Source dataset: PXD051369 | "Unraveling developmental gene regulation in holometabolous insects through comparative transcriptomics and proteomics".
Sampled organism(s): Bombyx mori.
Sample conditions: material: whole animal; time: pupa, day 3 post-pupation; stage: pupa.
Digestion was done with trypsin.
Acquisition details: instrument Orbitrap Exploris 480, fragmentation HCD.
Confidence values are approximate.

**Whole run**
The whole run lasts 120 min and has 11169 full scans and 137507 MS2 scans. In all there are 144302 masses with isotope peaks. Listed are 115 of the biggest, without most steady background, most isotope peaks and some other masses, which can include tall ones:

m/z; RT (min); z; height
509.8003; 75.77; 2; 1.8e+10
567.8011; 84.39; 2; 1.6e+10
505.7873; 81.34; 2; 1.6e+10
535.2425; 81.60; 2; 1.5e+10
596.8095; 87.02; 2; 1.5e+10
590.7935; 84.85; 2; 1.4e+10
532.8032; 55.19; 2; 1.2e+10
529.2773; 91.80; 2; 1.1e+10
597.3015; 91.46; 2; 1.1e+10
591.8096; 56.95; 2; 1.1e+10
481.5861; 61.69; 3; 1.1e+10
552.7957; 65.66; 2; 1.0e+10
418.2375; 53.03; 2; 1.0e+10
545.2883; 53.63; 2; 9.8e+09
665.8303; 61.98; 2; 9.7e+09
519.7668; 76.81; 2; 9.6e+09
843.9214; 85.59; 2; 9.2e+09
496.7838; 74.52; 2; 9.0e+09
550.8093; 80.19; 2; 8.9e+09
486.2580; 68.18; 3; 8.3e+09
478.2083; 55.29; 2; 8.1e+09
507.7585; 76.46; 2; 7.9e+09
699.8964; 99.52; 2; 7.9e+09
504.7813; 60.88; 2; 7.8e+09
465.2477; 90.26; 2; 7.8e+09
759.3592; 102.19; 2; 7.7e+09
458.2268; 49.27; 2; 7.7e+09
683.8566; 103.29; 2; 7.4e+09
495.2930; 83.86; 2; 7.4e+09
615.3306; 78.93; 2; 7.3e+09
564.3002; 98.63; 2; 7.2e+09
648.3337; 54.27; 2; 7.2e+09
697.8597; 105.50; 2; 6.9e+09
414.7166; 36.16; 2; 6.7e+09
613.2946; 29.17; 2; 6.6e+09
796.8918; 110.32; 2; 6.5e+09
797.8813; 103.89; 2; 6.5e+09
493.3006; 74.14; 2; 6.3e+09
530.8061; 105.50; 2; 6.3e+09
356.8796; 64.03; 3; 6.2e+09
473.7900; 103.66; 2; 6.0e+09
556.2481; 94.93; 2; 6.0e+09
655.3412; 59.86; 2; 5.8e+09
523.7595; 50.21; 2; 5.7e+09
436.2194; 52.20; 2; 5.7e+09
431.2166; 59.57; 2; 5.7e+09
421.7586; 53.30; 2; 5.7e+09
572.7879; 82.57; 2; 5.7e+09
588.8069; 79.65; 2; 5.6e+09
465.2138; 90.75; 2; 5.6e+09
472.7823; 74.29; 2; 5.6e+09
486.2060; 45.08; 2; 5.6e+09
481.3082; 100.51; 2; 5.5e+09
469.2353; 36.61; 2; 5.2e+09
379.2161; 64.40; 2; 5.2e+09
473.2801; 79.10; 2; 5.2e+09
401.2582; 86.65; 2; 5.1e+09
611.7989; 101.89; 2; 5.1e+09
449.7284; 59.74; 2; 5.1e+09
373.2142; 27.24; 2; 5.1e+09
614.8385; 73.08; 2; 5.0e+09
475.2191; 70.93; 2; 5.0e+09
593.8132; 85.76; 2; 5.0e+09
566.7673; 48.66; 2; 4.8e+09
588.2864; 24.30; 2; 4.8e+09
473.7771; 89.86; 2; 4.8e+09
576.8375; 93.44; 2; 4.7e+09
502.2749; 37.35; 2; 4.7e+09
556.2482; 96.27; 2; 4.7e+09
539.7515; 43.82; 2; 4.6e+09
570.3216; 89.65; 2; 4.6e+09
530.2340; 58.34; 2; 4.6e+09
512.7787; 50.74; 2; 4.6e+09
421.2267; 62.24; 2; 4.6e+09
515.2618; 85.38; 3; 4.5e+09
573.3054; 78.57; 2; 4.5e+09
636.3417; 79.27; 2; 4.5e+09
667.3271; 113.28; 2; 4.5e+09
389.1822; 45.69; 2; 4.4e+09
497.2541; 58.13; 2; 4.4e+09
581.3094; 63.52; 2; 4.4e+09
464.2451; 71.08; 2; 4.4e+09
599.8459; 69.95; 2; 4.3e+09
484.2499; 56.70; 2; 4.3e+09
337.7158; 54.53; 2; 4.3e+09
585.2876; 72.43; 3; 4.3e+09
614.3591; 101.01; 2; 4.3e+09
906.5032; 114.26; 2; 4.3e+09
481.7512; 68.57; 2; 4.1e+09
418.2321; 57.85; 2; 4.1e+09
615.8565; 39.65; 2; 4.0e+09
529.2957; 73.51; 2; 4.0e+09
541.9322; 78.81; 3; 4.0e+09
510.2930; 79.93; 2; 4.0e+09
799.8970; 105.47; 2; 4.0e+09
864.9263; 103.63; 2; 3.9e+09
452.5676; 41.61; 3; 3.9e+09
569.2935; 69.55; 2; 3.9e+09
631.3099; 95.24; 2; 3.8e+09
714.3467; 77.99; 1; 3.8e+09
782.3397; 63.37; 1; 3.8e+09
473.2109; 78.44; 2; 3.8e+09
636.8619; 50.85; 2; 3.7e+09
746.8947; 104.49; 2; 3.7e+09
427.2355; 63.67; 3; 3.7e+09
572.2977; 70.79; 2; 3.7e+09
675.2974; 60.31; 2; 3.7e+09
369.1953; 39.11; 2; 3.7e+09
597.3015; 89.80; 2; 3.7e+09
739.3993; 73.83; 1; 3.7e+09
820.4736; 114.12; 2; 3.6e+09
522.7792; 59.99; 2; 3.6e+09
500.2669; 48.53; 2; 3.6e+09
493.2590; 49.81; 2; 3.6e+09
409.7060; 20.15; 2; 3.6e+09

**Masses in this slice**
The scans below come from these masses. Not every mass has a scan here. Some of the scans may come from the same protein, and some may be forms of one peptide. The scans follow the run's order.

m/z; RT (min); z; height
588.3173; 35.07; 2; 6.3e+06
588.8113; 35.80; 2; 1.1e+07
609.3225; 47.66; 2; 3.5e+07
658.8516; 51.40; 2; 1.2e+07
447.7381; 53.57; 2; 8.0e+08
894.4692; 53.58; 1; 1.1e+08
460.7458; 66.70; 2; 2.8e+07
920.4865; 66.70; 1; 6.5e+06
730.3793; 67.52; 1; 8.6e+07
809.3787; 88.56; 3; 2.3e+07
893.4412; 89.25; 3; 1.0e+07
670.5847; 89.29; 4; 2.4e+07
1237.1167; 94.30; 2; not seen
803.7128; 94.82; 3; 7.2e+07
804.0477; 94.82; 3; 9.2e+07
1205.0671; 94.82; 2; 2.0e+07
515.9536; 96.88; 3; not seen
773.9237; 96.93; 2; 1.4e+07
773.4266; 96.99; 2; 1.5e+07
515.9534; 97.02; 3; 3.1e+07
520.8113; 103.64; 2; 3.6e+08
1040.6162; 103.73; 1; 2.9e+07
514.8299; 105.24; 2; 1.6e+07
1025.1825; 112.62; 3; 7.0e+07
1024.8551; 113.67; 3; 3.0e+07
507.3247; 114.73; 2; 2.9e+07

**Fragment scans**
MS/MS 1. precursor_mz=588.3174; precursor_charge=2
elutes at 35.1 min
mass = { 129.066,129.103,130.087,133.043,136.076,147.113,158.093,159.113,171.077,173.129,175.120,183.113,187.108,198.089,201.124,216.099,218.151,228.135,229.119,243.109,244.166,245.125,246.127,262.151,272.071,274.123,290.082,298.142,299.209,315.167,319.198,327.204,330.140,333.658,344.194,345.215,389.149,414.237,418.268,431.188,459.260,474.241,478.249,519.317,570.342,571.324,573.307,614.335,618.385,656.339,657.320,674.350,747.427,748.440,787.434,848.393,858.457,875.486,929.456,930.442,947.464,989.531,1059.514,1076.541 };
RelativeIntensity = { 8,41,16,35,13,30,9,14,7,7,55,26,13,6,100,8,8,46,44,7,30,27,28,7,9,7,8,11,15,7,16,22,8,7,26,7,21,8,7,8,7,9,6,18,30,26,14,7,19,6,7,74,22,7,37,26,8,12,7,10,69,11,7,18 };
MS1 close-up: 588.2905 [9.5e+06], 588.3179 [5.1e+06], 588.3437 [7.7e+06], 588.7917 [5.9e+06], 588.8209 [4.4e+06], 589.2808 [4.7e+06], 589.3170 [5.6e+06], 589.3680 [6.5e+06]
Possible peptides:
1. VSNQEVTVTAK (prob. 0.99)
Matched peaks: 129.103 = y1-H2O, 130.087 = y1-NH3, 147.113 = y1, 159.113 = a2, 187.108 = b2, 201.124 = y2-NH3, 218.151 = y2, 319.198 = y3, 330.140 = SNQ internal, 418.268 = y4, 519.317 = y5, 618.385 = y6, 657.320 = b6, 747.427 = y7, 858.457 = y8-NH3, 875.486 = y8, 989.531 = y9
Apparently also in the isolation window: VEC(+57.02)ITNNTPK/2 at m/z 588.29, with 229.119 = b2, 244.166 = y2, 345.215 = y3, 389.149 = b3, 459.260 = y4, 674.350 = y6, 787.434 = y7, 947.464 = y8

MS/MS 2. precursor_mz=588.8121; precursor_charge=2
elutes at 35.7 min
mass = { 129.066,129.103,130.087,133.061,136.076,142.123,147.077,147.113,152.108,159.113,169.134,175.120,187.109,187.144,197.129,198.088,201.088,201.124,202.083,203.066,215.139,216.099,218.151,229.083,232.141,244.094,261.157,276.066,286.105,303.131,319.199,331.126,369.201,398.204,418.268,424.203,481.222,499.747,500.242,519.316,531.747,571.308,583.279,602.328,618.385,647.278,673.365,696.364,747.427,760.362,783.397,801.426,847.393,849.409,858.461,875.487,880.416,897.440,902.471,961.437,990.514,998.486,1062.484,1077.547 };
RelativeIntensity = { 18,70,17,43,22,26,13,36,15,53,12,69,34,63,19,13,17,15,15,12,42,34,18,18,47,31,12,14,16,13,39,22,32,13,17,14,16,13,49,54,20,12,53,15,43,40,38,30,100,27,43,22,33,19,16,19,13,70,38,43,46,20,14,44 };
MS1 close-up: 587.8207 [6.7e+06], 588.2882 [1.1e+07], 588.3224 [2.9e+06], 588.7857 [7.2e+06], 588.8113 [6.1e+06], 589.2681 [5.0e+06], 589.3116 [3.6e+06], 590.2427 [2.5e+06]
Compared with scan 1, the neutral mass is about 0.99 Da heavier. Recurring here: scan 1's y1, y2, y3, y4, y5, y6, y7 and y8. Moved by the same mass: that scan's y9 to 990.514.
Possible peptides:
1. VSN(+0.98)QEVTVTAK (prob. 0.99)
Matched peaks: 129.103 = y1-H2O, 130.087 = y1-NH3, 147.113 = y1, 159.113 = a2, 187.109 = b2, 201.124 = y2-NH3, 218.151 = y2, 319.199 = y3, 331.126 = SN(+0.98)Q internal, 418.268 = y4, 519.316 = y5, 618.385 = y6, 747.427 = y7, 858.461 = y8-NH3, 875.487 = y8, 990.514 = y9, 1077.547 = y10

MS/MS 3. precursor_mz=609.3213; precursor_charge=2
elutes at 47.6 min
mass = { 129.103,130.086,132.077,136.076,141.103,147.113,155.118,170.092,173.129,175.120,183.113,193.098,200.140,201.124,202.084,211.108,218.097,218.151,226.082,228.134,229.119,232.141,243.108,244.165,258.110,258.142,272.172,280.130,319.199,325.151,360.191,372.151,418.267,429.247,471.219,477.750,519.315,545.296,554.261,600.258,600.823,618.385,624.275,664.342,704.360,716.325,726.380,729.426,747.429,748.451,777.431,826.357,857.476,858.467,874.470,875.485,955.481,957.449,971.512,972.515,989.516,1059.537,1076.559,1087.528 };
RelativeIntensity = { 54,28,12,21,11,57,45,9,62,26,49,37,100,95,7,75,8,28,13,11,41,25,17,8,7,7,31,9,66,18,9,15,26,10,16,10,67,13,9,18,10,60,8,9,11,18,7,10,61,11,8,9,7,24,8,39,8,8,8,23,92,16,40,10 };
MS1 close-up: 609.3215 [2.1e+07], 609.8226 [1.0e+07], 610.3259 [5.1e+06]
Compared with scan 1, this peptide measures about 42.01 Da heavier. Shared peaks include scan 1's y1, y2, y3, y4, y5, y6, y7 and y8. Shifted by that mass: that scan's b2 to 229.119.
Possible peptides:
1. (+42.01)-VSNQEVTVTAK (prob. 0.90)
Matched peaks: 129.103 = y1-H2O, 130.086 = y1-NH3, 147.113 = y1, 200.140 = y2-H2O, 201.124 = a2, 202.084 = SN internal, 211.108 = b2-H2O, 218.151 = y2, 229.119 = b2, 243.108 = NQ internal, 258.110 = QE internal, 319.199 = y3, 325.151 = b3-H2O, 372.151 = NQE internal, 418.267 = y4, 471.219 = b4, 519.315 = y5, 600.258 = b5, 618.385 = y6, 747.429 = y7, 857.476 = y8-H2O, 858.467 = y8-NH3, 875.485 = y8, 971.512 = y9-H2O, 1059.537 = y10-NH3, 1076.559 = y10

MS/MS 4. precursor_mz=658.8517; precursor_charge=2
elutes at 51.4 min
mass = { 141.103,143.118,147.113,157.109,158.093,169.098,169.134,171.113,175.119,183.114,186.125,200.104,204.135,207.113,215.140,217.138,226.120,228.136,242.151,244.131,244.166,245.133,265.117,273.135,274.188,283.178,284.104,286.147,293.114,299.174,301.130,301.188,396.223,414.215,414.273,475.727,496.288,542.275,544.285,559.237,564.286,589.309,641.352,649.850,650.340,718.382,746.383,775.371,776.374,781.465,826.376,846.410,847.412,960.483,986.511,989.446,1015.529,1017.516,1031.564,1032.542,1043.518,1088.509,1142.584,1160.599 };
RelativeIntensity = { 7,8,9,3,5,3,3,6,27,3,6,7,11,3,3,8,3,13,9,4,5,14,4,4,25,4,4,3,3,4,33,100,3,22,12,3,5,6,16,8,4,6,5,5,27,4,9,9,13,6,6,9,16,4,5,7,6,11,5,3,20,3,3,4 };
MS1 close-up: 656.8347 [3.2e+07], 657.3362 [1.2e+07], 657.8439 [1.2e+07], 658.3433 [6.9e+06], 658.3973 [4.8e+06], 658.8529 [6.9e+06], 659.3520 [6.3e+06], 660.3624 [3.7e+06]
Possible peptides:
1. REYSPLPAEVR (prob. 0.99)
Matched peaks: 157.109 = y1-H2O, 158.093 = y1-NH3, 175.119 = y1, 274.188 = y2, 286.147 = b2, 649.850 = precursor-H2O^2, 650.340 = precursor-NH3^2, 746.383 = b6, 781.465 = y7, 1015.529 = a9, 1031.564 = y9, 1043.518 = b9, 1142.584 = b10, 1160.599 = y10

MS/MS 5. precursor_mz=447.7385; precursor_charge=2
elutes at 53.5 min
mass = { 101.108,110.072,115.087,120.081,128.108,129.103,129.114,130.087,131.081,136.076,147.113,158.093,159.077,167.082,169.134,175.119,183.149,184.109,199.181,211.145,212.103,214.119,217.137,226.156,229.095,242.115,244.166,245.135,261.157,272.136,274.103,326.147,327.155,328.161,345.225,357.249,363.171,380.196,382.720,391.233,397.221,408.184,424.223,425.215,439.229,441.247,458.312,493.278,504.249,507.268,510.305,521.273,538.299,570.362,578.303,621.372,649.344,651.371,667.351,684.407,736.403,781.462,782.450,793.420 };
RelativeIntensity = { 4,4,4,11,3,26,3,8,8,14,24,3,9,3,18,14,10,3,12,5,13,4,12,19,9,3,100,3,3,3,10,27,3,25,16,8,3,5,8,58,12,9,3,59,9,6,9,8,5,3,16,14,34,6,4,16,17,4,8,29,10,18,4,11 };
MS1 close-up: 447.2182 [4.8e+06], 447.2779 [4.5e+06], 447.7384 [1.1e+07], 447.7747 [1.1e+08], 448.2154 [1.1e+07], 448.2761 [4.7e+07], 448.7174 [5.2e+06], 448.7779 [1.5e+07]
Possible peptides:
1. TGDYIGLR (prob. 0.99)
Matched peaks: 129.114 = immonium R, 131.081 = a2, 136.076 = immonium Y, 158.093 = y1-NH3, 159.077 = b2, 175.119 = y1, 274.103 = b3, 345.225 = y3, 397.221 = y7^2, 439.229 = precursor-NH3^2, 458.312 = y4, 621.372 = y5, 736.403 = y6, 793.420 = y7
Apparently also in the isolation window: LPNNVIPK/2 at m/z 447.78, with 147.113 = y1, 211.145 = b2, 244.166 = y2, 357.249 = y3, 538.299 = b5, 570.362 = y5, 684.407 = y6, 781.462 = y7

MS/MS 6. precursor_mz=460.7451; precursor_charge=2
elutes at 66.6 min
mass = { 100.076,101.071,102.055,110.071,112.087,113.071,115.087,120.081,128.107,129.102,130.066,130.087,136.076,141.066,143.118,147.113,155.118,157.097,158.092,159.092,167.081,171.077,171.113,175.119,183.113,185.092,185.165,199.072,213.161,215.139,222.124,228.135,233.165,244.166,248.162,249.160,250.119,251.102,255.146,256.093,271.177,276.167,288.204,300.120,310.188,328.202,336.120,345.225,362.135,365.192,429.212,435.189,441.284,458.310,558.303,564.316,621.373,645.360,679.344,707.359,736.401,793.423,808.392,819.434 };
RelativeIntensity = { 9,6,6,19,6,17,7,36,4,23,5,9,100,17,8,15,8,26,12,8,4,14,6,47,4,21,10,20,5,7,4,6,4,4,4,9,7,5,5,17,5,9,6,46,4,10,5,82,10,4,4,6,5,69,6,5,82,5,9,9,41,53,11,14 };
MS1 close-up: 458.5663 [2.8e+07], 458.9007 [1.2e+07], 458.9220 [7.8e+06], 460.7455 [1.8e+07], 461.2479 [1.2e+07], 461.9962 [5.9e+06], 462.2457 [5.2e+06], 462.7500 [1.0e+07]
Compared with scan 5, this peptide measures about 26.01 Da heavier. Recurring here: scan 5's y1, y3, y4, y5, y6 and y7. Moved by the same mass: scan 5's b2 to 185.092, b3 to 300.120.
Possible peptides:
1. (+26.02)-TGDYIGLR (prob. 0.85)
2. something else (prob. 0.15)
Matched peaks: 100.076 = a1, 112.087 = immonium R-NH3, 136.076 = immonium Y, 143.118 = IG-CO internal, 157.097 = a2, 158.092 = y1-NH3, 167.081 = b2-H2O, 171.113 = IG internal, 175.119 = y1, 185.092 = b2, 271.177 = y2-NH3, 288.204 = y2, 300.120 = b3, 328.202 = y3-NH3, 336.120 = GDY internal, 345.225 = y3, 441.284 = y4-NH3, 458.310 = y4, 621.373 = y5, 736.401 = y6, 793.423 = y7

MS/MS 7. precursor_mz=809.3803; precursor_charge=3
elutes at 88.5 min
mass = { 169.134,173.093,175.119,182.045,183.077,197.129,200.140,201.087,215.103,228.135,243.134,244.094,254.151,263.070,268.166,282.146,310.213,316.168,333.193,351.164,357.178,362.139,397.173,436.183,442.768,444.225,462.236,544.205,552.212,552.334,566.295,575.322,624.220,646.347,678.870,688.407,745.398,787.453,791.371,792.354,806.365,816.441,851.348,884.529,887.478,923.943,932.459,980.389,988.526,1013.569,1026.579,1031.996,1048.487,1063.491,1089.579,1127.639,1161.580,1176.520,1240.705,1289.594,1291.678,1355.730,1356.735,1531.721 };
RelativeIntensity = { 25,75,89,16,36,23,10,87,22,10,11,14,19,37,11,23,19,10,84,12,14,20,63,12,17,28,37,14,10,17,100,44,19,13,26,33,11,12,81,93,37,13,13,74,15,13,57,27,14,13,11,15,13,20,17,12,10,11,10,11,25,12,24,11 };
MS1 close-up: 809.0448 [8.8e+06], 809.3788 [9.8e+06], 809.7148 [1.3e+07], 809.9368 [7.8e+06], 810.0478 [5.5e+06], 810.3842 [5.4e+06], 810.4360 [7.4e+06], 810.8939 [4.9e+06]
Possible peptides:
1. EAVDM(+15.99)PC(+57.02)NHDLNEPVIIEWK with an M+1 precursor (prob. 0.99)
Matched peaks: 169.134 = PV-CO internal, 173.093 = a2, 183.077 = b2-H2O, 197.129 = PV internal, 200.140 = LN-CO internal, 201.087 = b2, 215.103 = VD internal, 228.135 = LN internal, 243.134 = IE internal, 244.094 = NE internal, 263.070 = DM(+15.99) internal, 282.146 = b3-H2O, 310.213 = PVI internal, 316.168 = y2-NH3, 333.193 = y2, 357.178 = LNE internal, 362.139 = VDM(+15.99) internal, 397.173 = b4-H2O, 442.768 = y7^2, 444.225 = y3-H2O, 462.236 = y3, 544.205 = b5-H2O, 575.322 = y4, 624.220 = PC(+57.02)NHD internal, 688.407 = y5, 884.529 = y7, 923.943 = y15-NH3^2, 932.459 = y15^2, 1013.569 = y8, 1063.491 = y17^2, 1240.705 = y10, 1355.730 = y11, 1356.735 = y11 iso1

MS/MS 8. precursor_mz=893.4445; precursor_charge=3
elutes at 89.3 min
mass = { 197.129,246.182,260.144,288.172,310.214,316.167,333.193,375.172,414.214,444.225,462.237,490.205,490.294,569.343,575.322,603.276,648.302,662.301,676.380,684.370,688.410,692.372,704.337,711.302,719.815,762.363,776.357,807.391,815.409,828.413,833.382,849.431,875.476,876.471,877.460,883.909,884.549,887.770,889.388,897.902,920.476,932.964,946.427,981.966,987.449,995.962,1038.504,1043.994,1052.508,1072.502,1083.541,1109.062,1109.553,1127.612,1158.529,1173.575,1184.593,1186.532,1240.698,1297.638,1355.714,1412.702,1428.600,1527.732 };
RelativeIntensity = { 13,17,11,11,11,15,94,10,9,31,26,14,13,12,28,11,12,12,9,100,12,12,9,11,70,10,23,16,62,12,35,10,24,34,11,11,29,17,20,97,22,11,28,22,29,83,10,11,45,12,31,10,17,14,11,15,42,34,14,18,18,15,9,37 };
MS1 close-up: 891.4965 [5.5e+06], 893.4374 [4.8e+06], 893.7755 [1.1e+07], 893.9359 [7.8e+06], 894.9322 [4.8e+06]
Possible peptides:
1. LREAVDMPC(+57.02)NHDLNEPVIIEWK (prob. 0.99)
Matched peaks: 197.129 = PV internal, 310.214 = PVI internal, 316.167 = y2-NH3, 333.193 = y2, 444.225 = y3-H2O, 462.237 = y3, 569.343 = b5, 575.322 = y4, 662.301 = b11^2, 684.370 = b6, 688.410 = y5, 711.302 = b12-NH3^2, 719.815 = b12^2, 776.357 = b13^2, 815.409 = b7, 833.382 = b14^2, 887.770 = precursor-NH3^3, 889.388 = b15-NH3^2, 897.902 = b15^2, 946.427 = b16^2, 987.449 = b17-NH3^2, 995.962 = b17^2, 1043.994 = b18-NH3^2, 1052.508 = b18^2, 1072.502 = b9, 1127.612 = y9, 1173.575 = b20^2, 1186.532 = b10, 1240.698 = y10, 1355.714 = y11

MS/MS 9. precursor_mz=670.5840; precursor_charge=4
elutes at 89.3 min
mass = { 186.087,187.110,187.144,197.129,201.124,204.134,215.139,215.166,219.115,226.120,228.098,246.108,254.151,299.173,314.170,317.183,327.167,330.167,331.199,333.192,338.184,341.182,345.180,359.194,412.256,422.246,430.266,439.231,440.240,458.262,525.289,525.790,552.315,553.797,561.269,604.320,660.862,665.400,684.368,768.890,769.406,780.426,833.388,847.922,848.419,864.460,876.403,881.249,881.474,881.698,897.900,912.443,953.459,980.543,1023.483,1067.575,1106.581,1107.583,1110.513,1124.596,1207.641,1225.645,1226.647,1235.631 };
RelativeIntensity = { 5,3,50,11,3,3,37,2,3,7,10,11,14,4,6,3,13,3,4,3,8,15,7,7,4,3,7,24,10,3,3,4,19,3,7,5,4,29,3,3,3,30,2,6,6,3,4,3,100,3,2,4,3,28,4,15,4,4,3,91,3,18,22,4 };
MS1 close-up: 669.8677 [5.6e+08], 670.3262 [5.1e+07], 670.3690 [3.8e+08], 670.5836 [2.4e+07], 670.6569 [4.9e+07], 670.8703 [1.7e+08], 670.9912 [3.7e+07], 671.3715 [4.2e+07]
Possible peptides:
1. LREAVDMPC(+57.02)NHDLNEPVIIEWK with an M+1 precursor (prob. 0.50)
2. something else (prob. 0.50)
Matched peaks: 333.192 = y2, 552.315 = b5-NH3, 684.368 = b6, 897.900 = b15^2

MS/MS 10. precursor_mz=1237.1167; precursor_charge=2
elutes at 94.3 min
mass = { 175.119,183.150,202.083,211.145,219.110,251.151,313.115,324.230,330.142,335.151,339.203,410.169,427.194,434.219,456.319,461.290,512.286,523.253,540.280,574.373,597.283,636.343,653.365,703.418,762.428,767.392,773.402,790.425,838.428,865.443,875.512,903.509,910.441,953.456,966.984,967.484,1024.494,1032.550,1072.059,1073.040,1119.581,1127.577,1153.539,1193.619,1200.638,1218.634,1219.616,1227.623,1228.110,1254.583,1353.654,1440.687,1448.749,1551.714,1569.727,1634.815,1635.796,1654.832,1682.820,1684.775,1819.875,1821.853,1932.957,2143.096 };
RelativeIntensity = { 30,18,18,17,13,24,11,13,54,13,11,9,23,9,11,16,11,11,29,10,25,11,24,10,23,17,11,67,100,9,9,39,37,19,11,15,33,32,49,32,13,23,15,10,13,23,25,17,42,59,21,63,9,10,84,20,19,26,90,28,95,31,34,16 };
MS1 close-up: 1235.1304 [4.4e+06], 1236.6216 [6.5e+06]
Possible peptides:
1. SNQPILHLESVTEADAGIYVC(+57.02)R with an M+1 precursor (prob. 0.99)
Matched peaks: 175.119 = y1, 183.150 = PI-CO internal, 202.083 = b2, 211.145 = PI internal, 251.151 = LH internal, 313.115 = b3-NH3, 324.230 = PIL internal, 330.142 = b3, 335.151 = y2, 339.203 = QPI internal, 410.169 = b4-NH3, 427.194 = b4, 434.219 = y3, 461.290 = PILH internal, 512.286 = a5, 523.253 = b5-NH3, 540.280 = b5, 574.373 = PILHL internal, 597.283 = y4, 636.343 = b6-NH3, 653.365 = b6, 703.418 = PILHLE internal, 762.428 = a7, 767.392 = y6, 773.402 = b7-NH3, 790.425 = b7, 838.428 = y7, 875.512 = a8, 903.509 = b8, 910.441 = y16^2, 953.456 = y8, 966.984 = y17^2, 967.484 = y17^2 iso1, 1024.494 = y9, 1032.550 = b9, 1072.059 = y19^2, 1119.581 = b10, 1127.577 = y20-NH3^2, 1153.539 = y10, 1200.638 = b11-H2O, 1227.623 = precursor-H2O^2, 1228.110 = precursor-NH3^2, 1254.583 = y11, 1353.654 = y12, 1440.687 = y13, 1448.749 = b13, 1551.714 = y14-H2O, 1569.727 = y14, 1634.815 = b15, 1682.820 = y15, 1819.875 = y16, 1932.957 = y17, 2143.096 = y19

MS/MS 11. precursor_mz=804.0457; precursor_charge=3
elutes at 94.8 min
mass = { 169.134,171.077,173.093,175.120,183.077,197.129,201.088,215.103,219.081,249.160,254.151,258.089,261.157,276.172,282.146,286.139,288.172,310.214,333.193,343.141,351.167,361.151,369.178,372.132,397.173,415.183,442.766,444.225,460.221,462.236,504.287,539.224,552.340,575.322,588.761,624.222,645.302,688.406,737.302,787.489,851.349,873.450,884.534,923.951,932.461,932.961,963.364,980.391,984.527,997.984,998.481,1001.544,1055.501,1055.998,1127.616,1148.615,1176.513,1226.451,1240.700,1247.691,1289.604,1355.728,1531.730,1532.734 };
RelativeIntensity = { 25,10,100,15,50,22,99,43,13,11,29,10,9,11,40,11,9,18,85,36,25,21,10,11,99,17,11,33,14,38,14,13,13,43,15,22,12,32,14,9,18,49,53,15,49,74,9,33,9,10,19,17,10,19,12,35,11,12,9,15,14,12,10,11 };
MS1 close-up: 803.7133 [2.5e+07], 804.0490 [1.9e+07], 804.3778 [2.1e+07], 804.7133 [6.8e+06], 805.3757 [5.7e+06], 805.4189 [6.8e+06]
Possible peptides:
1. EAVDMPC(+57.02)NHDLNEPVIIEWK with an M+1 precursor (prob. 0.95)
Matched peaks: 169.134 = PV-CO internal, 173.093 = a2, 183.077 = b2-H2O, 197.129 = PV internal, 201.088 = b2, 215.103 = VD internal, 258.089 = PC(+57.02) internal, 282.146 = b3-H2O, 286.139 = AVD internal, 310.214 = PVI internal, 333.193 = y2, 397.173 = b4-H2O, 415.183 = b4, 442.766 = y7^2, 444.225 = y3-H2O, 462.236 = y3, 552.340 = PVIIE internal, 575.322 = y4, 624.222 = PC(+57.02)NHD internal, 688.406 = y5, 884.534 = y7, 923.951 = y15-NH3^2, 932.461 = y15^2, 932.961 = y15^2 iso1, 997.984 = y16^2, 998.481 = y16^2 iso1, 1055.501 = y17^2, 1055.998 = y17^2 iso1, 1127.616 = y9, 1240.700 = y10, 1355.728 = y11

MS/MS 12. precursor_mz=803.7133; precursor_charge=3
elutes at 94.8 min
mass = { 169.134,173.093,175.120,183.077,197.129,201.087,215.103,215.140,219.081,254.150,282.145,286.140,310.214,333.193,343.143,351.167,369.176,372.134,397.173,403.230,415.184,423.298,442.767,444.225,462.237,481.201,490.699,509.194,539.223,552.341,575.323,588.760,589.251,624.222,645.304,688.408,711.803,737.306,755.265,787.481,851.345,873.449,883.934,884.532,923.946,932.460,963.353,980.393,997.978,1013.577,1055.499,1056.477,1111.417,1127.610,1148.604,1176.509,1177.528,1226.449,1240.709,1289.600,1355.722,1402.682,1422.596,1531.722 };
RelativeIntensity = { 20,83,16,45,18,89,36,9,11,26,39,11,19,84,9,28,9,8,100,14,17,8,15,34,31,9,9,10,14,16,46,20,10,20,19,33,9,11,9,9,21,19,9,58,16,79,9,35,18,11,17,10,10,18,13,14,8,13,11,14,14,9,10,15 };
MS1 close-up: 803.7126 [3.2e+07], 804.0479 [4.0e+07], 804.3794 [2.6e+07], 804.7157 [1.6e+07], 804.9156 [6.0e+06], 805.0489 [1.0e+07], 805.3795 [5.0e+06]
Compared with scan 8, the neutral mass is about 269.19 Da lighter. Recurring here: scan 8's y2, y3, y4, y5, y9, y10 and y11. Moved by the same mass: scan 8's b6 to 415.184 (b4 here).
Possible peptides:
1. EAVDMPC(+57.02)NHDLNEPVIIEWK (prob. 0.99)
Matched peaks: 169.134 = PV-CO internal, 173.093 = a2, 183.077 = b2-H2O, 197.129 = PV internal, 201.087 = b2, 215.103 = VD internal, 282.145 = b3-H2O, 286.140 = AVD internal, 310.214 = PVI internal, 333.193 = y2, 372.134 = PC(+57.02)N internal, 397.173 = b4-H2O, 415.184 = b4, 423.298 = PVII internal, 442.767 = y7^2, 444.225 = y3-H2O, 462.237 = y3, 509.194 = PC(+57.02)NH internal, 552.341 = PVIIE internal, 575.323 = y4, 624.222 = PC(+57.02)NHD internal, 688.408 = y5, 737.306 = PC(+57.02)NHDL internal, 787.481 = y6, 883.934 = y14^2, 884.532 = y7, 923.946 = y15-NH3^2, 932.460 = y15^2, 997.978 = y16^2, 1013.577 = y8, 1055.499 = y17^2, 1127.610 = y9, 1240.709 = y10, 1355.722 = y11

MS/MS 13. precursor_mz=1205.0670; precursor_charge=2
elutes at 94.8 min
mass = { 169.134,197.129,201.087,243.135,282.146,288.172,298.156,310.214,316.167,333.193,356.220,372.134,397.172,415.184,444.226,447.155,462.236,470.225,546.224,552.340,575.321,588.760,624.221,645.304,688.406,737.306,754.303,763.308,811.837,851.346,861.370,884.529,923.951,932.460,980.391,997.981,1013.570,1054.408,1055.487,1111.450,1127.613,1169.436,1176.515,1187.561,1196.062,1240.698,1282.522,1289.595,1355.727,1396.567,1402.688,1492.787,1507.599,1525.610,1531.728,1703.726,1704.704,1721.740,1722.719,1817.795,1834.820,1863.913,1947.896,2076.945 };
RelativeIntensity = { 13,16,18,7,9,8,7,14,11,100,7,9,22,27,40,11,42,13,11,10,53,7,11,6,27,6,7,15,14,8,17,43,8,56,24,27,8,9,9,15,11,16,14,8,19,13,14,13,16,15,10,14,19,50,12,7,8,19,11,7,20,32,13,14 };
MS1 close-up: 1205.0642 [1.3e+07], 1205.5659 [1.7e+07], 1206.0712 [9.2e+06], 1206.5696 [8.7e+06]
Same neutral mass as scan 12, at another charge and at about the same time. Recurring here: scan 12's y7, y8, y9, y10, y11, y15^2, y16^2 and y17^2.
Possible peptides:
1. EAVDMPC(+57.02)NHDLNEPVIIEWK (prob. 0.99)
Matched peaks: 169.134 = PV-CO internal, 197.129 = PV internal, 201.087 = b2, 243.135 = IE internal, 282.146 = b3-H2O, 310.214 = PVI internal, 316.167 = y2-NH3, 333.193 = y2, 356.220 = IIE internal, 372.134 = PC(+57.02)N internal, 397.172 = b4-H2O, 415.184 = b4, 444.226 = y3-H2O, 462.236 = y3, 546.224 = b5, 552.340 = PVIIE internal, 575.321 = y4, 624.221 = PC(+57.02)NHD internal, 688.406 = y5, 737.306 = PC(+57.02)NHDL internal, 754.303 = b13-H2O^2, 763.308 = b13^2, 811.837 = b14^2, 861.370 = b15^2, 884.529 = y7, 923.951 = y15-NH3^2, 932.460 = y15^2, 997.981 = y16^2, 1013.570 = y8, 1054.408 = b9, 1055.487 = y17^2, 1127.613 = y9, 1169.436 = b10, 1196.062 = precursor-H2O^2, 1240.698 = y10, 1282.522 = b11, 1355.727 = y11, 1396.567 = b12, 1492.787 = y12, 1507.599 = b13-H2O, 1525.610 = b13, 1703.726 = b15-H2O, 1704.704 = b15-NH3, 1721.740 = b15, 1817.795 = b16-NH3, 1834.820 = b16, 1863.913 = y15, 1947.896 = b17, 2076.945 = b18

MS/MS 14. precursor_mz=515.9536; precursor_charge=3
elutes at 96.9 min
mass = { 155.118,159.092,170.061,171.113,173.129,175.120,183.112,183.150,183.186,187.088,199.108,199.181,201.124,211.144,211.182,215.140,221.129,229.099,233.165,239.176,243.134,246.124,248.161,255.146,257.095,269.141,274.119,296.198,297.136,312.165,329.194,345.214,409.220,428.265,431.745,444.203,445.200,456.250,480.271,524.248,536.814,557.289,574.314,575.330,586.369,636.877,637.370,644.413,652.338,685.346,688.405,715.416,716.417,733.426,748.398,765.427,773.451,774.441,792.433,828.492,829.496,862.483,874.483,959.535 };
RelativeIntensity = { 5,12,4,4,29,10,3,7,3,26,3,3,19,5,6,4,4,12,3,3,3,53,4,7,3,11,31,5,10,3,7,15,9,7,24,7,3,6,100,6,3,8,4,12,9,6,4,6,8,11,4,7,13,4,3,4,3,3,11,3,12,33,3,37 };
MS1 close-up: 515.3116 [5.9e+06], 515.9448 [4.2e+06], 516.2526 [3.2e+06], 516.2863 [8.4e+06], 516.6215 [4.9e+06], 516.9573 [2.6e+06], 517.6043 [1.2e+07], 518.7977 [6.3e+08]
Possible peptides:
1. SWLSLPPLKDAYR (prob. 0.99)
Matched peaks: 159.092 = immonium W, 173.129 = LS-CO internal, 175.120 = y1, 183.112 = LS-H2O internal, 183.150 = LP-CO internal, 201.124 = LS internal, 211.144 = LP internal, 246.124 = a2, 274.119 = b2, 409.220 = y3, 431.745 = y7^2, 480.271 = y8^2, 524.248 = y4, 536.814 = y9^2, 636.877 = y11^2, 652.338 = y5, 748.398 = y6-NH3, 765.427 = y6, 862.483 = y7, 959.535 = y8

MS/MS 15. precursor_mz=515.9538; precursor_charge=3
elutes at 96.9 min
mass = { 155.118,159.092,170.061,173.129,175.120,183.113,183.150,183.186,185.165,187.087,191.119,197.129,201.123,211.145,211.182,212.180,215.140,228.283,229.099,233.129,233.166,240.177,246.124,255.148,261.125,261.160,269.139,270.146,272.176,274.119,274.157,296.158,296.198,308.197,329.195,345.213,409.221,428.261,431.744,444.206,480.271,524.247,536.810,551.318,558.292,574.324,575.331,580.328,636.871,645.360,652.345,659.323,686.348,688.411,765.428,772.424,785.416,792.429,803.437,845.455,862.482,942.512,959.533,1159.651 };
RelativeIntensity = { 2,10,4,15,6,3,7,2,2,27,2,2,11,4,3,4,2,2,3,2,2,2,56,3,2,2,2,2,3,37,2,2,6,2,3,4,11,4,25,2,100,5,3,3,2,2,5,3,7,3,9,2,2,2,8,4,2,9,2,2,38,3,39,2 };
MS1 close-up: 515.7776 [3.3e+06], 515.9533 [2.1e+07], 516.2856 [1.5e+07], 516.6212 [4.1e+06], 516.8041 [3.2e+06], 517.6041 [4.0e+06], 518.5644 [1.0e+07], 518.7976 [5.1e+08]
Same precursor as scan 14 and at about the same time. The peaks in common include that scan's y5, y6, y7, y7^2, y8, y8^2, y9^2 and y11^2.
Possible peptides:
1. SWLSLPPLKDAYR (prob. 0.99)
Matched peaks: 159.092 = immonium W, 173.129 = LS-CO internal, 175.120 = y1, 183.113 = LS-H2O internal, 183.150 = LP-CO internal, 201.123 = LS internal, 211.145 = LP internal, 246.124 = a2, 274.119 = b2, 308.197 = LPP internal, 409.221 = y3, 431.744 = y7^2, 480.271 = y8^2, 524.247 = y4, 536.810 = y9^2, 551.318 = PPLKD internal, 580.328 = y10^2, 636.871 = y11^2, 652.345 = y5, 765.428 = y6, 845.455 = y7-NH3, 862.482 = y7, 942.512 = y8-NH3, 959.533 = y8, 1159.651 = y10

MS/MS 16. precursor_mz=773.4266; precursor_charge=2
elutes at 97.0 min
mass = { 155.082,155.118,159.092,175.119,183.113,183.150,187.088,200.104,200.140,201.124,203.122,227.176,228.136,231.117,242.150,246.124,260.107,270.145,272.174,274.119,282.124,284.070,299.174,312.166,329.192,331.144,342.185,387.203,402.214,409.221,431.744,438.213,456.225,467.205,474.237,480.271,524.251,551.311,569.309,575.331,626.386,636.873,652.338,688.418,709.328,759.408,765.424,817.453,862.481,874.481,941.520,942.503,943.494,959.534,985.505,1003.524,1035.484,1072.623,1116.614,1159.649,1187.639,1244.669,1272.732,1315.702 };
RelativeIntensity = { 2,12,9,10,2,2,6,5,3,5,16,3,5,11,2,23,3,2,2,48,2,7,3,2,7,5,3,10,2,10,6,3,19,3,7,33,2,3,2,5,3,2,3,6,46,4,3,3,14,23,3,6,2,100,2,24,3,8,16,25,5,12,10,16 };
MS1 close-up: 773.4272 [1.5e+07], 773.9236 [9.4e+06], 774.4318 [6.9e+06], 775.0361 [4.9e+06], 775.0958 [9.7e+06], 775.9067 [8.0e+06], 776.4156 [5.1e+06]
Same neutral mass as scan 14, in a different charge state and at about the same time. Shared peaks include scan 14's y4, y5, y6, y7, y7^2, y8, y8^2 and y11^2.
Possible peptides:
1. SWLSLPPLKDAYR (prob. 0.99)
Matched peaks: 159.092 = immonium W, 175.119 = y1, 183.113 = LS-H2O internal, 201.124 = LS internal, 246.124 = a2, 274.119 = b2, 387.203 = b3, 409.221 = y3, 431.744 = y7^2, 456.225 = b4-H2O, 474.237 = b4, 480.271 = y8^2, 524.251 = y4, 636.873 = y11^2, 652.338 = y5, 765.424 = y6, 862.481 = y7, 941.520 = y8-H2O, 942.503 = y8-NH3, 959.534 = y8, 1072.623 = y9, 1159.649 = y10, 1272.732 = y11
Apparently also in the isolation window: VMAGALEGEIFVGPR/2 at m/z 773.41, with 231.117 = b2, 272.174 = y2, 329.192 = y3, 575.331 = y5, 688.418 = y6, 874.481 = y8, 1003.524 = y9, 1116.614 = y10, 1187.639 = y11, 1244.669 = y12, 1315.702 = y13

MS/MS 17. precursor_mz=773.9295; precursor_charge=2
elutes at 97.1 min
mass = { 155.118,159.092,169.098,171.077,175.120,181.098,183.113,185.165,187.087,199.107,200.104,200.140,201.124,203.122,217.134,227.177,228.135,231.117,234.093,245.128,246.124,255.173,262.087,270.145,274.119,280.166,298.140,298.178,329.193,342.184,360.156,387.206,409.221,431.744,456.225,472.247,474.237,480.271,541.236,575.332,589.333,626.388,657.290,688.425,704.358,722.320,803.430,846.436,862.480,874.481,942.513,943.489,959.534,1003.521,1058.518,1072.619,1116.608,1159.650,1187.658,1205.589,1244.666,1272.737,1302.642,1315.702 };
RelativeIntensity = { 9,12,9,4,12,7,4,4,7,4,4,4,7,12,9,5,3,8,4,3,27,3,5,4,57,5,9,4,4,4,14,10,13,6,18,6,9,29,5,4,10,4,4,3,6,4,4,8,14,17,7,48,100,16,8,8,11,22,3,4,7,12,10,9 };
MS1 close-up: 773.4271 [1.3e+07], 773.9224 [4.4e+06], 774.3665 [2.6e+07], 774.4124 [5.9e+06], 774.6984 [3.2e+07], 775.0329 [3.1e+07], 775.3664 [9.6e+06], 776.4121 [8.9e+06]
Possible peptides:
1. SWLSLPPLKDAYR with an M+1 precursor (prob. 0.99)
Matched peaks: 159.092 = immonium W, 175.120 = y1, 183.113 = LS-H2O internal, 201.124 = LS internal, 246.124 = a2, 274.119 = b2, 280.166 = SLP-H2O internal, 298.178 = SLP internal, 387.206 = b3, 409.221 = y3, 431.744 = y7^2, 456.225 = b4-H2O, 474.237 = b4, 480.271 = y8^2, 862.480 = y7, 942.513 = y8-NH3, 959.534 = y8, 1072.619 = y9, 1159.650 = y10, 1272.737 = y11

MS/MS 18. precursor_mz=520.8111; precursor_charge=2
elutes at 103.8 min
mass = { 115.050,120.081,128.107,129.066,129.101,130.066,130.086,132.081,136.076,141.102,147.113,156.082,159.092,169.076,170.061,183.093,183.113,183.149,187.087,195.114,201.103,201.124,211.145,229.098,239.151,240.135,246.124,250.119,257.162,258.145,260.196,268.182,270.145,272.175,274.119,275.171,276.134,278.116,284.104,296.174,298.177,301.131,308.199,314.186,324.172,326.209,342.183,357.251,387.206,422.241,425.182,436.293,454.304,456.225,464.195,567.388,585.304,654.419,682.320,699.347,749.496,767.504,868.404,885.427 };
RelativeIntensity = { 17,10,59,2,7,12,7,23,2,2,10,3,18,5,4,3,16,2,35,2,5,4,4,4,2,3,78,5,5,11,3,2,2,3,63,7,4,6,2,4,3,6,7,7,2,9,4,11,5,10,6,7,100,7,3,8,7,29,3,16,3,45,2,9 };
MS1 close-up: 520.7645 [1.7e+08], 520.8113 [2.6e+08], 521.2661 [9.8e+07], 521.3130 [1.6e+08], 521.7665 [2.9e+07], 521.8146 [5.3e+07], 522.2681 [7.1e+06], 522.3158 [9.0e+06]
Against scan 16, the neutral mass is about 505.23 Da lighter. Shared peaks include scan 16's b2 and b3. Shifted by that mass: scan 16's y6 to 260.196 (y2 here), y7 to 357.251 (y3 here), y8 to 454.304 (y4 here), y9 to 567.388 (y5 here), y10 to 654.419 (y6 here).
Possible peptides:
1. SWLSLPPLK (prob. 0.99)
Matched peaks: 129.101 = y1-H2O, 130.086 = y1-NH3, 147.113 = y1, 159.092 = immonium W, 183.113 = LS-H2O internal, 183.149 = LP-CO internal, 195.114 = PP internal, 201.124 = LS internal, 211.145 = LP internal, 246.124 = a2, 260.196 = y2, 274.119 = b2, 298.177 = SLP internal, 308.199 = LPP internal, 357.251 = y3, 387.206 = b3, 436.293 = y4-H2O, 454.304 = y4, 456.225 = b4-H2O, 567.388 = y5, 654.419 = y6, 749.496 = y7-H2O, 767.504 = y7

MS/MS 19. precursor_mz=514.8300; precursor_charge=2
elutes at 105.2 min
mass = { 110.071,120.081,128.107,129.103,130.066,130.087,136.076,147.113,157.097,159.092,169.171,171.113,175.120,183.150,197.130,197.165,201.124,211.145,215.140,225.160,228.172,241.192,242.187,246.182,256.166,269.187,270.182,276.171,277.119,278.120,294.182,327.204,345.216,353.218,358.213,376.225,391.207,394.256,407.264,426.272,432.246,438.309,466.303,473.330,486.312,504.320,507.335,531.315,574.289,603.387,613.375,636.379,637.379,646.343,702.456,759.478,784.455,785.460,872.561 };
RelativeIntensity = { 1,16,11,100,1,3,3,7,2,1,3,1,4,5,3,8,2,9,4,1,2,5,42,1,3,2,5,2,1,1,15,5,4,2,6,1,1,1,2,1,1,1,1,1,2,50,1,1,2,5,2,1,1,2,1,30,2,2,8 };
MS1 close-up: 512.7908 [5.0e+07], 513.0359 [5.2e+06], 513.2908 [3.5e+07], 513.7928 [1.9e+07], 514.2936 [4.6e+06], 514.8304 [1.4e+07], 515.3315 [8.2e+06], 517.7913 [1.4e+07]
Possible peptides:
1. (+57.02)-VIGVVPLFK (prob. 0.90)
Matched peaks: 120.081 = immonium F, 129.103 = a1, 130.087 = y1-NH3, 147.113 = y1, 157.097 = b1, 171.113 = IG internal, 183.150 = PL-CO internal, 197.130 = VP internal, 211.145 = PL internal, 242.187 = a2, 256.166 = GVV internal, 270.182 = b2, 276.171 = y2-H2O, 294.182 = y2, 327.204 = b3, 353.218 = GVVP internal, 358.213 = PLF internal, 407.264 = y3, 426.272 = b4, 486.312 = y4-H2O, 504.320 = y4, 507.335 = b5-H2O, 603.387 = y5, 702.456 = y6, 759.478 = y7, 872.561 = y8

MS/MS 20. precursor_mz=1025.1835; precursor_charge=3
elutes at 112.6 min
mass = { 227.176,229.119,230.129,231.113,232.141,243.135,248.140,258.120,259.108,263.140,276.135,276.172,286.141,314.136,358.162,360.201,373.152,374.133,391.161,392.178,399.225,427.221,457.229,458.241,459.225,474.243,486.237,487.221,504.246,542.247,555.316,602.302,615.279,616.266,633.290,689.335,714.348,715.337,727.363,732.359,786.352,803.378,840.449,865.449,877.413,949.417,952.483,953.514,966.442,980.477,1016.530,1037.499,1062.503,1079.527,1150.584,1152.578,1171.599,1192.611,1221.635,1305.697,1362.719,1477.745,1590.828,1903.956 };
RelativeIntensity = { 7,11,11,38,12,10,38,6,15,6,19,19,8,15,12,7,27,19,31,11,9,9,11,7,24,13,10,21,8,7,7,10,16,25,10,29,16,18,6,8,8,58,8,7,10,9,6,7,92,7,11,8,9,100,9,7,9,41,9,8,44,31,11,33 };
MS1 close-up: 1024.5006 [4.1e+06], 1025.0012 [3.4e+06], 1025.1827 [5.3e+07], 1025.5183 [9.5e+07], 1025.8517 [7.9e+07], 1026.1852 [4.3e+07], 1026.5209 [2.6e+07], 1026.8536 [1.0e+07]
Possible peptides:
1. QFDIEVYFKPTDLN(+0.98)GLILYNSQNQGR (prob. 0.99)
Matched peaks: 227.176 = LI internal, 229.119 = DI internal, 232.141 = y2, 243.135 = IE internal, 248.140 = a2, 259.108 = b2-NH3, 263.140 = VY internal, 276.135 = b2, 276.172 = FK internal, 286.141 = LN(+0.98)G internal, 314.136 = PTD internal, 358.162 = DIE internal, 360.201 = y3, 373.152 = b3-H2O, 374.133 = b3-NH3, 391.161 = b3, 399.225 = LN(+0.98)GL internal, 427.221 = PTDL internal, 457.229 = DIEV internal, 474.243 = y4, 486.237 = b4-H2O, 487.221 = b4-NH3, 504.246 = b4, 542.247 = PTDLN(+0.98) internal, 602.302 = y5, 615.279 = b5-H2O, 616.266 = b5-NH3, 633.290 = b5, 689.335 = y6, 714.348 = b6-H2O, 715.337 = b6-NH3, 732.359 = b6, 786.352 = y7-NH3, 803.378 = y7, 877.413 = b7-H2O, 949.417 = y8-NH3, 952.483 = y17^2, 966.442 = y8, 1016.530 = y18^2, 1062.503 = y9-NH3, 1079.527 = y9, 1152.578 = b9-H2O, 1171.599 = y20^2, 1192.611 = y10, 1305.697 = y11, 1362.719 = y12, 1477.745 = y13, 1590.828 = y14, 1903.956 = y17

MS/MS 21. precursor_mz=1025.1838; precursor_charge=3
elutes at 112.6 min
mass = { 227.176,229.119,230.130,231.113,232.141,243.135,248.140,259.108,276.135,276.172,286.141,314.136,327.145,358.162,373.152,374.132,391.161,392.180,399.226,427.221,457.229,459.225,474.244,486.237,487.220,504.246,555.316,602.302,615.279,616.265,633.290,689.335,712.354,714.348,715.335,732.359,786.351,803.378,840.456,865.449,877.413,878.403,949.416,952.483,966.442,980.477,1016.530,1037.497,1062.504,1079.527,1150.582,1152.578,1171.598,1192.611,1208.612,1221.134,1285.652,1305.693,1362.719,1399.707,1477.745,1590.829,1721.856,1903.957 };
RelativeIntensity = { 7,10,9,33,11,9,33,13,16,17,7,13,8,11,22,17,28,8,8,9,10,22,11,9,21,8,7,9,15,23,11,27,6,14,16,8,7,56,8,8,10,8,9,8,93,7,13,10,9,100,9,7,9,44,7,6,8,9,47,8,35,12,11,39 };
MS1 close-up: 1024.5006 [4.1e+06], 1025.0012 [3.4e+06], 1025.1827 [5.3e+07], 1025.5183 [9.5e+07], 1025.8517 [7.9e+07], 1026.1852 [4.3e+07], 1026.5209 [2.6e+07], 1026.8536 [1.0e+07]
The same precursor as scan 20 and at about the same time. Shared peaks include that scan's y11, y12, y13, y14, y17, y17^2, y18^2 and y20^2.
Possible peptides:
1. QFDIEVYFKPTDLN(+0.98)GLILYNSQNQGR (prob. 0.99)
Matched peaks: 227.176 = LI internal, 229.119 = DI internal, 232.141 = y2, 243.135 = IE internal, 248.140 = a2, 259.108 = b2-NH3, 276.135 = b2, 276.172 = FK internal, 286.141 = LN(+0.98)G internal, 314.136 = PTD internal, 358.162 = DIE internal, 373.152 = b3-H2O, 374.132 = b3-NH3, 391.161 = b3, 392.180 = EVY internal, 399.226 = LN(+0.98)GL internal, 427.221 = PTDL internal, 457.229 = DIEV internal, 474.244 = y4, 486.237 = b4-H2O, 487.220 = b4-NH3, 504.246 = b4, 602.302 = y5, 615.279 = b5-H2O, 616.265 = b5-NH3, 633.290 = b5, 689.335 = y6, 714.348 = b6-H2O, 715.335 = b6-NH3, 732.359 = b6, 786.351 = y7-NH3, 803.378 = y7, 877.413 = b7-H2O, 878.403 = b7-NH3, 949.416 = y8-NH3, 952.483 = y17^2, 966.442 = y8, 1016.530 = y18^2, 1062.504 = y9-NH3, 1079.527 = y9, 1152.578 = b9-H2O, 1171.598 = y20^2, 1192.611 = y10, 1221.134 = y21^2, 1285.652 = y22^2, 1305.693 = y11, 1362.719 = y12, 1399.707 = y24^2, 1477.745 = y13, 1590.829 = y14, 1903.957 = y17

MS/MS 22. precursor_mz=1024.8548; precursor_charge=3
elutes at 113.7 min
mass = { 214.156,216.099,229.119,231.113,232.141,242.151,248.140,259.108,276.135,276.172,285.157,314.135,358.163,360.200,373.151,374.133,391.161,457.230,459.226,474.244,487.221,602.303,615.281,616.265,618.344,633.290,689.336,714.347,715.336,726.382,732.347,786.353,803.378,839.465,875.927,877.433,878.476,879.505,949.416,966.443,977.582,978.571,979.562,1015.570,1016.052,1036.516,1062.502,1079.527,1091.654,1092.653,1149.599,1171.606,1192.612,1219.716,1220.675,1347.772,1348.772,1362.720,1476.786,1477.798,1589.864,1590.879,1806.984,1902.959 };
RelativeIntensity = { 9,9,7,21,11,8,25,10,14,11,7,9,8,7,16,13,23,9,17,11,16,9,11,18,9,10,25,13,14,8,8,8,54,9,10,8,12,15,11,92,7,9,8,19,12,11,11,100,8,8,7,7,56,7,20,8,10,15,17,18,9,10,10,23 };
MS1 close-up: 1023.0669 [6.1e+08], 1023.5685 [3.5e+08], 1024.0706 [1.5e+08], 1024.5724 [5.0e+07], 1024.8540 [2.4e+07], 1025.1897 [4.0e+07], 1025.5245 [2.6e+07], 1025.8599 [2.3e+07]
Relative to scan 20, this peptide measures about 0.99 Da lighter. Shared peaks include scan 20's y4, y5, y6, y7, y8, y9, y10 and y12. Moved by the same mass: that scan's y17 to 1902.959.
Possible peptides:
1. QFDIEVYFKPTDLNGLILYNSQNQGR (prob. 0.99)
Matched peaks: 216.099 = SQ internal, 229.119 = DI internal, 232.141 = y2, 248.140 = a2, 259.108 = b2-NH3, 276.135 = b2, 276.172 = FK internal, 285.157 = LNG internal, 314.135 = PTD internal, 358.163 = DIE internal, 360.200 = y3, 373.151 = b3-H2O, 374.133 = b3-NH3, 391.161 = b3, 457.230 = DIEV internal, 474.244 = y4, 487.221 = b4-NH3, 602.303 = y5, 615.281 = b5-H2O, 616.265 = b5-NH3, 633.290 = b5, 689.336 = y6, 714.347 = b6-H2O, 715.336 = b6-NH3, 786.353 = y7-NH3, 803.378 = y7, 875.927 = b15-NH3^2, 949.416 = y8-NH3, 966.443 = y8, 1062.502 = y9-NH3, 1079.527 = y9, 1192.612 = y10, 1362.720 = y12, 1902.959 = y17

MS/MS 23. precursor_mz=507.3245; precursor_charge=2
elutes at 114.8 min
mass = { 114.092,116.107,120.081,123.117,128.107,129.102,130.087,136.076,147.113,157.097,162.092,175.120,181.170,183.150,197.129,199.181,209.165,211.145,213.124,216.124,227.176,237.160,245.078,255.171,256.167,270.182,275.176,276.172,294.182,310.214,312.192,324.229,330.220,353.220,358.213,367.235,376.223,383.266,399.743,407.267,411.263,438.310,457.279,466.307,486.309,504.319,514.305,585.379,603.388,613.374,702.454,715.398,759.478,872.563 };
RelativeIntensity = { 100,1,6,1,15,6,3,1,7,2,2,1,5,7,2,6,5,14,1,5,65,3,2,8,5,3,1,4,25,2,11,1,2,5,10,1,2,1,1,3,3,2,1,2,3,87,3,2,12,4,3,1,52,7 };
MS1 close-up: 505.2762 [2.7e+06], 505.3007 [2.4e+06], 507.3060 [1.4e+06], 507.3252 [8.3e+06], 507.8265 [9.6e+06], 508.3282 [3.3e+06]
Relative to scan 19, this peptide measures about 15.01 Da lighter. Recurring here: scan 19's y1, y2, y3, y4, y5, y6, y7 and y8. Shifted by that mass: that scan's b2 to 255.171, b3 to 312.192, b4 to 411.263.
Possible peptides:
1. (+42.01)-VIGVVPLFK (prob. 0.90)
Matched peaks: 114.092 = a1, 120.081 = immonium F, 129.102 = y1-H2O, 130.087 = y1-NH3, 147.113 = y1, 157.097 = GV internal, 183.150 = PL-CO internal, 197.129 = VP internal, 211.145 = PL internal, 227.176 = a2, 237.160 = b2-H2O, 255.171 = b2, 256.167 = GVV internal, 270.182 = IGV internal, 276.172 = y2-H2O, 294.182 = y2, 310.214 = VPL internal, 312.192 = b3, 353.220 = GVVP internal, 358.213 = PLF internal, 383.266 = a4, 407.267 = y3, 411.263 = b4, 457.279 = VPLF internal, 486.309 = y4-H2O, 504.319 = y4, 603.388 = y5, 702.454 = y6, 759.478 = y7, 872.563 = y8

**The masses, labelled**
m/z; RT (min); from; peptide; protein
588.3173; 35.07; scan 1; VSNQEVTVTAK; Hemolin (A0A8R2R804)
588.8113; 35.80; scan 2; VSN(+0.98)QEVTVTAK; Hemolin (A0A8R2R804)
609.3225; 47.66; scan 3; (+42.01)-VSNQEVTVTAK; Hemolin (A0A8R2R804)
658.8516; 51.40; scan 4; REYSPLPAEVR; Hemolin (A0A8R2R804)
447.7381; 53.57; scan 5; TGDYIGLR; Hemolin (A0A8R2R804)
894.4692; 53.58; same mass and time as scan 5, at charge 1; TGDYIGLR; Hemolin (A0A8R2R804)
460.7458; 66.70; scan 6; (+26.02)-TGDYIGLR; Hemolin (A0A8R2R804)
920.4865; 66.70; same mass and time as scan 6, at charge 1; (+26.02)-TGDYIGLR; Hemolin (A0A8R2R804)
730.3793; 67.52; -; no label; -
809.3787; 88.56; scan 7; EAVDM(+15.99)PC(+57.02)NHDLNEPVIIEWK with an M+1 precursor; Hemolin (A0A8R2R804)
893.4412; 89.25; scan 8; LREAVDMPC(+57.02)NHDLNEPVIIEWK; Hemolin (A0A8R2R804)
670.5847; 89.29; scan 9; LREAVDMPC(+57.02)NHDLNEPVIIEWK with an M+1 precursor (only a guess); Hemolin (A0A8R2R804), if the peptide is right
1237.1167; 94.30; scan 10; SNQPILHLESVTEADAGIYVC(+57.02)R with an M+1 precursor; Hemolin (A0A8R2R804)
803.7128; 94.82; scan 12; EAVDMPC(+57.02)NHDLNEPVIIEWK; Hemolin (A0A8R2R804)
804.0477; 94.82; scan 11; EAVDMPC(+57.02)NHDLNEPVIIEWK with an M+1 precursor; Hemolin (A0A8R2R804)
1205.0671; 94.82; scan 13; EAVDMPC(+57.02)NHDLNEPVIIEWK; Hemolin (A0A8R2R804)
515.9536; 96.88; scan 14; SWLSLPPLKDAYR; Hemolin (A0A8R2R804)
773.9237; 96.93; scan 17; SWLSLPPLKDAYR with an M+1 precursor; Hemolin (A0A8R2R804)
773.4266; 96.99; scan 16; SWLSLPPLKDAYR; Hemolin (A0A8R2R804)
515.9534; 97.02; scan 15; SWLSLPPLKDAYR; Hemolin (A0A8R2R804)
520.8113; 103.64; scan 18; SWLSLPPLK; Hemolin (A0A8R2R804)
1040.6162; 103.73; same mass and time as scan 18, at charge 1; SWLSLPPLK; Hemolin (A0A8R2R804)
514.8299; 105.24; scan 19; (+57.02)-VIGVVPLFK; Hemolin (A0A8R2R804)
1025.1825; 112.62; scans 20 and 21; QFDIEVYFKPTDLN(+0.98)GLILYNSQNQGR; Hemolin (A0A8R2R804)
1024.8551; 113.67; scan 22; QFDIEVYFKPTDLNGLILYNSQNQGR; Hemolin (A0A8R2R804)
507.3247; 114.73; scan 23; (+42.01)-VIGVVPLFK; Hemolin (A0A8R2R804)

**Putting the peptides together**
- Scans 1, 2, 3, 4, 5, 6, 7, 8, 10, 11, 12, 13, 14, 15, 16, 17, 18, 19, 20, 21, 22 and 23: 10 peptides of Hemolin (A0A8R2R804). These scans cover residues 3445-3510, 3515-3523 and 3526-3572 of its 4228 residues. Scan 9 may belong here too.